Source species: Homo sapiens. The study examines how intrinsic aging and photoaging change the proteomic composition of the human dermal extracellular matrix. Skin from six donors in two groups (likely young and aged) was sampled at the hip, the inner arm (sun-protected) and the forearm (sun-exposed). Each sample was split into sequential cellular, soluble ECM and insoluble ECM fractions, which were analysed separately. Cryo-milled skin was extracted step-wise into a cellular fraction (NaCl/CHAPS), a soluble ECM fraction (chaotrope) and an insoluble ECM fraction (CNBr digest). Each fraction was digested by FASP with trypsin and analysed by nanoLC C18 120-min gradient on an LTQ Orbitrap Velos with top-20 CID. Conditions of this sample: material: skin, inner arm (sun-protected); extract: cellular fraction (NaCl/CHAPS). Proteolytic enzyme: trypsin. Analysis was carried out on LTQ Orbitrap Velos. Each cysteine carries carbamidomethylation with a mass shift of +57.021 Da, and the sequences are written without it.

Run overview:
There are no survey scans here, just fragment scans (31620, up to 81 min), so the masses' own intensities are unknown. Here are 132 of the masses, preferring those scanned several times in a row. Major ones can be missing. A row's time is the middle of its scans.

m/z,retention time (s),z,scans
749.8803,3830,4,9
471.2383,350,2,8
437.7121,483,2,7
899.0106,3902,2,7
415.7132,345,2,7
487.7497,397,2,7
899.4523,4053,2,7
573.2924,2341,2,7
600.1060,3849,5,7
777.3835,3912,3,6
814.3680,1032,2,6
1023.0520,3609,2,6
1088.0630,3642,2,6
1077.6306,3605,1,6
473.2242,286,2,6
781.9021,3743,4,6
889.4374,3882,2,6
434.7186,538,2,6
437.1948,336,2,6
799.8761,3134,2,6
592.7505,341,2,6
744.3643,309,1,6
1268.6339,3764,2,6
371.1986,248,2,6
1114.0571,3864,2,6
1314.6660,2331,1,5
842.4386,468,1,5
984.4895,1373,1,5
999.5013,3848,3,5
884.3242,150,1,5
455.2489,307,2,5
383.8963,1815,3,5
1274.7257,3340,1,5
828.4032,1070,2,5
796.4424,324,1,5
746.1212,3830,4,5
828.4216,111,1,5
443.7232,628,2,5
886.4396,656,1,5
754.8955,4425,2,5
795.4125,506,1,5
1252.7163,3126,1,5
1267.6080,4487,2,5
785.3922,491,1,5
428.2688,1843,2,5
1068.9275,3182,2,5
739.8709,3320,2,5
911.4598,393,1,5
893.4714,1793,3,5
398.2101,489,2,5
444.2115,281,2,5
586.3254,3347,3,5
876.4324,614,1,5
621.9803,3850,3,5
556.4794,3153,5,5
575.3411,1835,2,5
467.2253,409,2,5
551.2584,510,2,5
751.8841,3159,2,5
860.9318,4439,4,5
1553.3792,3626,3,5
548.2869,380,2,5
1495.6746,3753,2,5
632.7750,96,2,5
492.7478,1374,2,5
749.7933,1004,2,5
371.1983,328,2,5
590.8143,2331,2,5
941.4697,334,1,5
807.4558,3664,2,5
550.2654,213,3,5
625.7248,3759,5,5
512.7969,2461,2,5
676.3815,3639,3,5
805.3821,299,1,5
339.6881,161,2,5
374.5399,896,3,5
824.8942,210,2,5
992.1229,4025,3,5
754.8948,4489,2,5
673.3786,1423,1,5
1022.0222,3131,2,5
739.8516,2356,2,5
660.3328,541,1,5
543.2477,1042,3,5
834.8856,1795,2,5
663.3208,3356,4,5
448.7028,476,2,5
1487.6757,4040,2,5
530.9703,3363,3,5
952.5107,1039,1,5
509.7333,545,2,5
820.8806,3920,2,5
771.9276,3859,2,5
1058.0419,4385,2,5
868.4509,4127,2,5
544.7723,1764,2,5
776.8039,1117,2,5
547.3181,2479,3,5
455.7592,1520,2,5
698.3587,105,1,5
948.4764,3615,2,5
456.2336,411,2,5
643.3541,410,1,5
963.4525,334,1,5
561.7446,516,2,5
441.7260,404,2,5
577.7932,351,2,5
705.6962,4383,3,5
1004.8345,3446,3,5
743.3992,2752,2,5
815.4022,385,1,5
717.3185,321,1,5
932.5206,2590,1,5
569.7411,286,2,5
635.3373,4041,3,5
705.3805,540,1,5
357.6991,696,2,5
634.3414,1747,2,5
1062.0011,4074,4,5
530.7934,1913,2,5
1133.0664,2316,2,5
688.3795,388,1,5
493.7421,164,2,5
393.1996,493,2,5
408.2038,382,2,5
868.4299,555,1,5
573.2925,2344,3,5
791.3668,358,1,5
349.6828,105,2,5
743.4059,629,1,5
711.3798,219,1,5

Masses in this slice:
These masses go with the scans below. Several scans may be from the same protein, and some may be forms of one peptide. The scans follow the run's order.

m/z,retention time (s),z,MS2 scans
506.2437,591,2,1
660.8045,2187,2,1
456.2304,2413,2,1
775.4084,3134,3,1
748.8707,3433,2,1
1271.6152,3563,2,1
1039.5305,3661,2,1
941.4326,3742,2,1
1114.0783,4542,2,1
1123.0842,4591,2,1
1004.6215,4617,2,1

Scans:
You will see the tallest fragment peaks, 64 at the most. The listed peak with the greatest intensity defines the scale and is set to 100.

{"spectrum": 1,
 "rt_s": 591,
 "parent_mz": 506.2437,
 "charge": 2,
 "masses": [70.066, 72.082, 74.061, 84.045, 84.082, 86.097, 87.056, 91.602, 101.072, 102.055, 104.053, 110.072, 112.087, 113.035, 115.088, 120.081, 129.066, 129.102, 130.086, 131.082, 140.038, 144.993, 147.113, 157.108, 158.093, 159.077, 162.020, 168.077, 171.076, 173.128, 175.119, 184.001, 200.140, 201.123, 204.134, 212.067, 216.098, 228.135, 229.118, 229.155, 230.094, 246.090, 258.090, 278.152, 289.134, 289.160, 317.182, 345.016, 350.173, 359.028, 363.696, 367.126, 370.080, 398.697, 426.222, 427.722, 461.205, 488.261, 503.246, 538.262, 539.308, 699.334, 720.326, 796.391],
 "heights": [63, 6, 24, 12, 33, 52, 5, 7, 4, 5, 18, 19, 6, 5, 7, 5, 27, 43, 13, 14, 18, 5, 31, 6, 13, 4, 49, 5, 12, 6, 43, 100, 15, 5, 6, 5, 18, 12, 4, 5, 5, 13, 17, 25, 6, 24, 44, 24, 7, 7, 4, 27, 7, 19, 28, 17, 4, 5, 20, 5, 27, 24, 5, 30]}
First choice: TNPCLHGGR
Confidence in the match: firm
Lower-ranked matches: nothing close
Assignments: {"y1": 175.119, "y3": 289.160, "y4": 426.222, "y5": 539.308, "y6": 699.334, "y6++": 350.173, "y7": 796.391, "y7++": 398.697, "b2": 216.098, "y1-H2O": 157.108, "y1-NH3": 158.093, "a1": 74.061, "imm P": 70.066, "imm L/I": 86.097, "imm N": 87.056, "imm H": 110.072, "imm R-NH3": 112.087}

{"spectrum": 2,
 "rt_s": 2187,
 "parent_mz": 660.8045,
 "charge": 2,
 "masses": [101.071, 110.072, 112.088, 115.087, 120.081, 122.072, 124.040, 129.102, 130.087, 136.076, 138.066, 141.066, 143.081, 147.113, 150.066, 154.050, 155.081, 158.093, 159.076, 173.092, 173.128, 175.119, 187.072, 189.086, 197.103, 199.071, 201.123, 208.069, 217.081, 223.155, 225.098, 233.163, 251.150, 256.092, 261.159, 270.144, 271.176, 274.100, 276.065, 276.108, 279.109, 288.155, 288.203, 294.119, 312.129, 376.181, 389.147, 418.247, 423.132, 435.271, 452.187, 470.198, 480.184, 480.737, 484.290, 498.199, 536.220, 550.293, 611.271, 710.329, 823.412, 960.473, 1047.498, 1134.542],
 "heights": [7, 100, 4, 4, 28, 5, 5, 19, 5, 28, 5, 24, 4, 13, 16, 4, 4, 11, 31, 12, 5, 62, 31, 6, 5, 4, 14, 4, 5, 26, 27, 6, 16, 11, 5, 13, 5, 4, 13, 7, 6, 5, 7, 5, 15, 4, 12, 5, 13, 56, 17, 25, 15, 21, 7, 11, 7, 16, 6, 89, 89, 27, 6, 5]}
First choice: GESSHICDFIR
Confidence in the match: firm
Lower-ranked matches: nothing close
Assignments: {"y1": 175.119, "y2": 288.203, "y3": 435.271, "y4": 550.293, "y5": 710.329, "y6": 823.412, "y7": 960.473, "y7++": 480.737, "y8": 1047.498, "y9": 1134.542, "b2": 187.072, "b3": 274.100, "b5": 498.199, "b6": 611.271, "y1-NH3": 158.093, "y2-NH3": 271.176, "y3-NH3": 418.247, "b3-H2O": 256.092, "b5-H2O": 480.184, "a2": 159.076, "a5": 470.198, "internal-ES-CO": 189.086, "internal-SH-CO": 197.103, "internal-ES-H2O": 199.071, "internal-ES": 217.081, "internal-HI-CO": 223.155, "internal-SH": 225.098, "internal-FI-CO": 233.163, "internal-HI": 251.150, "internal-FI": 261.159, "internal-CD": 276.065, "internal-SSH-H2O": 294.119, "internal-SSH": 312.129, "internal-ICD": 389.147, "internal-CDF": 423.132, "internal-ICDF": 536.220, "imm H": 110.072, "imm R-NH3": 112.088, "imm F": 120.081}

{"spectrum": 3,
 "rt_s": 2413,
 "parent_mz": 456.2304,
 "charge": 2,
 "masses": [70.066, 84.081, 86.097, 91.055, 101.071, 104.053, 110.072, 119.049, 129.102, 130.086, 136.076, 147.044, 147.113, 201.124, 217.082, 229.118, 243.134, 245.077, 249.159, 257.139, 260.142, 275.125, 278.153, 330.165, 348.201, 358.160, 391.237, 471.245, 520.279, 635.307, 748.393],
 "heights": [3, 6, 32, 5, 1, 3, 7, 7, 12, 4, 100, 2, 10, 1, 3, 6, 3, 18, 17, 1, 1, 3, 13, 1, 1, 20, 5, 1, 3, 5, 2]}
First choice: YLDELMK
Confidence in the match: firm
Lower-ranked matches: nothing close
Assignments: {"y1": 147.113, "y2": 278.153, "y3": 391.237, "y4": 520.279, "y5": 635.307, "y6": 748.393, "y1-H2O": 129.102, "y1-NH3": 130.086, "y2-H2O": 260.142, "a2": 249.159, "internal-LD-CO": 201.124, "internal-DE-CO": 217.082, "internal-LD": 229.118, "internal-EL": 243.134, "internal-DE": 245.077, "internal-LDE": 358.160, "internal-LDEL": 471.245, "imm K-NH3": 84.081, "imm L/I": 86.097, "imm M": 104.053, "imm Y": 136.076}

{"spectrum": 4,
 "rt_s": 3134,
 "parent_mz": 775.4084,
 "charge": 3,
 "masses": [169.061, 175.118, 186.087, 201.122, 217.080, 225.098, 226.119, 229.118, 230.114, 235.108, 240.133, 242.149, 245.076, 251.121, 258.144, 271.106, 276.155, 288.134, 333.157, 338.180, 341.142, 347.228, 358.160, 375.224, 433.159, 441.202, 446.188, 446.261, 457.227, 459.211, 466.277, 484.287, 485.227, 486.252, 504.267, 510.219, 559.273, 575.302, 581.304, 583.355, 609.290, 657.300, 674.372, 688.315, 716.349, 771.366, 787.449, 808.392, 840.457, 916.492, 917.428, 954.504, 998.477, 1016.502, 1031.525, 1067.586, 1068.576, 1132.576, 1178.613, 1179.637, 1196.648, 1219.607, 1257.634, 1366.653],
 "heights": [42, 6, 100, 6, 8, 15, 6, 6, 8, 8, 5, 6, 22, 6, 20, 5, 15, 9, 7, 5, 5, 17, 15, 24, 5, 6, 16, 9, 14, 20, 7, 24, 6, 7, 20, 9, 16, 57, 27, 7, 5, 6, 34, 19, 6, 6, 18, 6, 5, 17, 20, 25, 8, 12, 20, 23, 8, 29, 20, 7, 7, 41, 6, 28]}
First choice: SDKDLETQVIQLNEQVHSLK
Confidence in the match: firm
Lower-ranked matches: nothing close
Assignments: {"y3": 347.228, "y4": 484.287, "y5": 583.355, "y7": 840.457, "y8": 954.504, "y9": 1067.586, "b4": 446.188, "b5": 559.273, "b6": 688.315, "b8": 917.428, "b8++": 459.211, "b11": 1257.634, "y4-H2O": 466.277, "y10-NH3": 1178.613, "b9-H2O": 998.477, "internal-HSL": 338.180, "internal-DLE": 358.160, "internal-KDLE": 486.252}
Likely interfering peptide: GQFSTDELVAEVEK, 2+, precursor 776.38. Ions: b2 186.087, y2 276.155, b3 333.157, y3 375.224, y4 504.267, y5 575.302, y6 674.372, y9 1031.525, y10 1132.576, y11 1219.607

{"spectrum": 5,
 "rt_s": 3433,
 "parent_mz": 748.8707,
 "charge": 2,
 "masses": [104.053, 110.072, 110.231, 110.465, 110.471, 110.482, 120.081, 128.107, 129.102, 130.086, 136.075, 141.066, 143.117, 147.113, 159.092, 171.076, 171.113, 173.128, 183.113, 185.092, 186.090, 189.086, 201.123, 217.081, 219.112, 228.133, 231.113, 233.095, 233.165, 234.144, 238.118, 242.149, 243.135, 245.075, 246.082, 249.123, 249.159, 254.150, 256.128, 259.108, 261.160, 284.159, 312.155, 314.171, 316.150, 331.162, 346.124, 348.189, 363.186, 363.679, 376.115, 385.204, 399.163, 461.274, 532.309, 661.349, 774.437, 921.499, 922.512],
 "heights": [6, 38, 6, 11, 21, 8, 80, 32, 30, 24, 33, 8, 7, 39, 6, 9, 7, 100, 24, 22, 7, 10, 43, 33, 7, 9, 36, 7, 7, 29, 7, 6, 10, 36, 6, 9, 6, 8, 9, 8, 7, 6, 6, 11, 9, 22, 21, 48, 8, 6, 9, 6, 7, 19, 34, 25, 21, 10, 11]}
First choice: VTDEMFLEALNSK
Confidence in the match: firm
Lower-ranked matches: nothing close
Assignments: {"y1": 147.113, "y2": 234.144, "y3": 348.189, "y4": 461.274, "y5": 532.309, "y6": 661.349, "y7": 774.437, "y8": 921.499, "b2": 201.123, "b3": 316.150, "y1-H2O": 129.102, "y1-NH3": 130.086, "y3-NH3": 331.162, "b2-H2O": 183.113, "a2": 173.128, "internal-TD-CO": 189.086, "internal-TD": 217.081, "internal-LN": 228.133, "internal-FL-CO": 233.165, "internal-LE": 243.135, "internal-DE": 245.075, "internal-FL": 261.160, "internal-LEA": 314.171, "internal-TDE": 346.124, "internal-DEM": 376.115, "imm M": 104.053, "imm F": 120.081}

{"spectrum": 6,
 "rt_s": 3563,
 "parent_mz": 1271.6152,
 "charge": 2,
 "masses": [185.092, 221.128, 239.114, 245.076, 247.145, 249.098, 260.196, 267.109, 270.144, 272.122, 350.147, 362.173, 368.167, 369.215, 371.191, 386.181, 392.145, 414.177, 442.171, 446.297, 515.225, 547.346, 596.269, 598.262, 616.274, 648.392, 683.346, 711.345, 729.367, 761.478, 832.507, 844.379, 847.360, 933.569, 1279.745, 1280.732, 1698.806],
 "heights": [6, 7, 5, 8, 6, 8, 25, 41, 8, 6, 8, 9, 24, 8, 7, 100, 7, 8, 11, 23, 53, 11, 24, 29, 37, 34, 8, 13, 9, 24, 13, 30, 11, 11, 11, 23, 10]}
First choice: TFHETLDCCGSSTLTALTTSVLK
Confidence in the match: firm
Lower-ranked matches: nothing close
Assignments: {"y2": 260.196, "y4": 446.297, "y5": 547.346, "y6": 648.392, "y7": 761.478, "y8": 832.507, "y9": 933.569, "b3": 386.181, "b4": 515.225, "b5": 616.274, "b6": 729.367, "b7": 844.379, "b3-H2O": 368.167, "b5-H2O": 598.262, "b6-H2O": 711.345, "a2": 221.128, "internal-HE-CO": 239.114, "internal-HE-H2O": 249.098, "internal-HE": 267.109, "internal-FHE": 414.177}

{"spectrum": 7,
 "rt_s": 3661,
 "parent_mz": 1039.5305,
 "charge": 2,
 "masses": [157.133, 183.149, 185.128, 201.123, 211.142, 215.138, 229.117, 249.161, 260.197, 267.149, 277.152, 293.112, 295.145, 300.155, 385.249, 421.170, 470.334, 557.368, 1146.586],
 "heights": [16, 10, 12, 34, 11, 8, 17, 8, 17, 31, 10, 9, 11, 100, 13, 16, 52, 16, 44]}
First choice: AIDIYEQVGTNAMDSPLLK
Confidence in the match: good
Lower-ranked matches: nothing close
Assignments: {"y2": 260.197, "y4": 470.334, "y5": 557.368, "y11": 1146.586, "b2": 185.128, "b3": 300.155, "a2": 157.133, "internal-PL-CO": 183.149, "internal-ID-CO": 201.123, "internal-PL": 211.142, "internal-ID": 229.117, "internal-YE": 293.112, "internal-YEQ": 421.170}

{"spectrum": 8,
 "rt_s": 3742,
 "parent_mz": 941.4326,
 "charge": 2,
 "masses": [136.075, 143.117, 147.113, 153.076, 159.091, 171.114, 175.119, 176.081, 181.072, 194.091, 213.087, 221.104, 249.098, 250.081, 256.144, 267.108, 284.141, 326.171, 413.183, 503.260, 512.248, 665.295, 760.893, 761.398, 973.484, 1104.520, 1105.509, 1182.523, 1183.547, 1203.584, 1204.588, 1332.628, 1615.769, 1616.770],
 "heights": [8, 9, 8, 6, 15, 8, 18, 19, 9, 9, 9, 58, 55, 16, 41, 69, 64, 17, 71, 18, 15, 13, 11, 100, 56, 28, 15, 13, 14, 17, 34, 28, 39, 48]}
First choice: EHPWEVMPDLYFYR
Confidence in the match: firm
Lower-ranked matches: nothing close
Assignments: {"y1": 175.119, "y5": 761.398, "y7": 973.484, "y8": 1104.520, "y9": 1203.584, "y10": 1332.628, "y12": 1615.769, "b2": 267.108, "b2-H2O": 249.098, "internal-PD": 213.087, "internal-PW-CO": 256.144, "internal-PW": 284.141, "internal-PDL": 326.171, "internal-PWE": 413.183, "internal-PWEV": 512.248, "imm Y": 136.075, "imm W": 159.091, "y12 isotope": 1616.770}

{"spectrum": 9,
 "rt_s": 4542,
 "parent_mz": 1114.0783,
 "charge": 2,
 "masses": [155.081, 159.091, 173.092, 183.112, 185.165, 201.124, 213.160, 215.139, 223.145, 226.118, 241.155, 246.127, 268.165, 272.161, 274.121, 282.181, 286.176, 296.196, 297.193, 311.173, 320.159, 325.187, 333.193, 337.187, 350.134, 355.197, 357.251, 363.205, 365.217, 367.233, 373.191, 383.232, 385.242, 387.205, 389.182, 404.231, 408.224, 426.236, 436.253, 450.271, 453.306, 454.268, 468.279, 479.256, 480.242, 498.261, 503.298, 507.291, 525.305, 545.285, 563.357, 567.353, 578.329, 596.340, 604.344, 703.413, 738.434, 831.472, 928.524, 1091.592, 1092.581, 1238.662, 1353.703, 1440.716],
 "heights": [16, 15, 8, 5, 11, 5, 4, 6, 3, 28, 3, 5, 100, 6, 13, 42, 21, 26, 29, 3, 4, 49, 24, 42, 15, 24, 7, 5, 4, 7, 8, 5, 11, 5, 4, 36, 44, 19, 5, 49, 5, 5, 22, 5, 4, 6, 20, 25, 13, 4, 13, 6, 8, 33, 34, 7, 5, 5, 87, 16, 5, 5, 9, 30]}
First choice: no reliable match

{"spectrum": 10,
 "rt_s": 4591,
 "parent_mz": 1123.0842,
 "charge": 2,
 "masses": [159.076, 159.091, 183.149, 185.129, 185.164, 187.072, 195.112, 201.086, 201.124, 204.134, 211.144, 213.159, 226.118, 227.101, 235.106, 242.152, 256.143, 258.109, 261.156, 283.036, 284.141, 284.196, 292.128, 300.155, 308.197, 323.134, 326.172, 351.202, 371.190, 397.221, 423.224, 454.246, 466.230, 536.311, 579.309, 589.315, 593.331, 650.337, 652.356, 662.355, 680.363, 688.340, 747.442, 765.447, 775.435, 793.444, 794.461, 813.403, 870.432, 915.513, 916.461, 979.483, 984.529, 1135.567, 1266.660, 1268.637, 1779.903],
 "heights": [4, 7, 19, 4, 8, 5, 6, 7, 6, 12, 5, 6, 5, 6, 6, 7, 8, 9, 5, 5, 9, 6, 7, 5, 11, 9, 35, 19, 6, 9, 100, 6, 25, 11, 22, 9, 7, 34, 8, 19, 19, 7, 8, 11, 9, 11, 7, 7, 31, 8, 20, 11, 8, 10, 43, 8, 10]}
First choice: GEPPLDLGSIPWLGYALDFGK
Confidence in the match: good
Lower-ranked matches: nothing close
Assignments: {"y2": 204.134, "y3": 351.202, "y4": 466.230, "y5": 579.309, "y7": 813.403, "y8": 870.432, "y11": 1266.660, "b2": 187.072, "b17": 1779.903, "a2": 159.076, "internal-GYA": 292.128, "internal-ALD": 300.155, "internal-PPL": 308.197, "internal-PLD": 326.172, "internal-IPW": 397.221, "internal-PPLD": 423.224, "internal-PWLG": 454.246, "internal-PPLDLG": 593.331, "internal-PWLGYA": 688.340, "imm W": 159.091}

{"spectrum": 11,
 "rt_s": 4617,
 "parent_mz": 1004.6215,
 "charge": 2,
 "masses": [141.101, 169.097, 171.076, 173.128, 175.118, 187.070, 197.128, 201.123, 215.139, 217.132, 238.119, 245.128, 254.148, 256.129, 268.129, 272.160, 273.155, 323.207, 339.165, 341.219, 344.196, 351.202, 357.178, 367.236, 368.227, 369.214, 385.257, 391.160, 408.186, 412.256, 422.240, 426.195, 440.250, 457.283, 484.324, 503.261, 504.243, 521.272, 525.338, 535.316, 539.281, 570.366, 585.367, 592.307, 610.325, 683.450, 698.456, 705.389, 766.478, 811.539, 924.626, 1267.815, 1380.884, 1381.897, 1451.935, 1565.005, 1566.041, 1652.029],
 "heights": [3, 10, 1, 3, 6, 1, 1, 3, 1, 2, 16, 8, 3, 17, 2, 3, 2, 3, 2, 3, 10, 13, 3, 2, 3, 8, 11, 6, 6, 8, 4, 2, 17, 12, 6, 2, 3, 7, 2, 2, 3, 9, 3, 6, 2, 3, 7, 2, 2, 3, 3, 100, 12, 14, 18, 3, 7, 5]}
First choice: STPASLALPFVLILTVPLR
Confidence in the match: good
Lower-ranked matches: nothing close
Assignments: {"y1": 175.118, "y3": 385.257, "y4": 484.324, "y5": 585.367, "y6": 698.456, "y7": 811.539, "y8": 924.626, "y11": 1267.815, "y12": 1380.884, "y13": 1451.935, "y14": 1565.005, "y15": 1652.029, "b4": 357.178, "y3-NH3": 368.227, "b2-H2O": 171.076, "b3-H2O": 268.129, "b4-H2O": 339.165, "b5-H2O": 426.195, "b6-H2O": 539.281, "b7-H2O": 610.325, "internal-PA-CO": 141.101, "internal-PA": 169.097, "internal-SL-CO": 173.128, "internal-VP": 197.128, "internal-SL": 201.123, "internal-LT": 215.139, "internal-PF-CO": 217.132, "internal-PAS-H2O": 238.119, "internal-PF": 245.128, "internal-ASL-H2O": 254.148, "internal-PAS": 256.129, "internal-ASL": 272.160, "internal-PFV": 344.196, "internal-PASL": 369.214, "internal-PASLA": 440.250, "internal-LPFV": 457.283, "internal-PFVLI": 570.366, "internal-PFVLIL": 683.450, "y12 isotope": 1381.897}

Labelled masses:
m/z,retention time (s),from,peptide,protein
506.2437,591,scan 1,TNPCLHGGR,F12
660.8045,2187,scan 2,GESSHICDFIR,PPT1
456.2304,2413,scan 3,YLDELMK,IQGAP1
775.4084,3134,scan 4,SDKDLETQVIQLNEQVHSLK,MAPRE2
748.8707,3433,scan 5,VTDEMFLEALNSK,MYO1D
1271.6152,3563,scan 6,TFHETLDCCGSSTLTALTTSVLK,CD81
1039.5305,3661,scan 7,AIDIYEQVGTNAMDSPLLK,NAPA
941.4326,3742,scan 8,EHPWEVMPDLYFYR,RPSA (or a close relative)
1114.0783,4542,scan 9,not assigned,-
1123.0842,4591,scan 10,GEPPLDLGSIPWLGYALDFGK,PTGIS
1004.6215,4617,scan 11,STPASLALPFVLILTVPLR,SLC4A1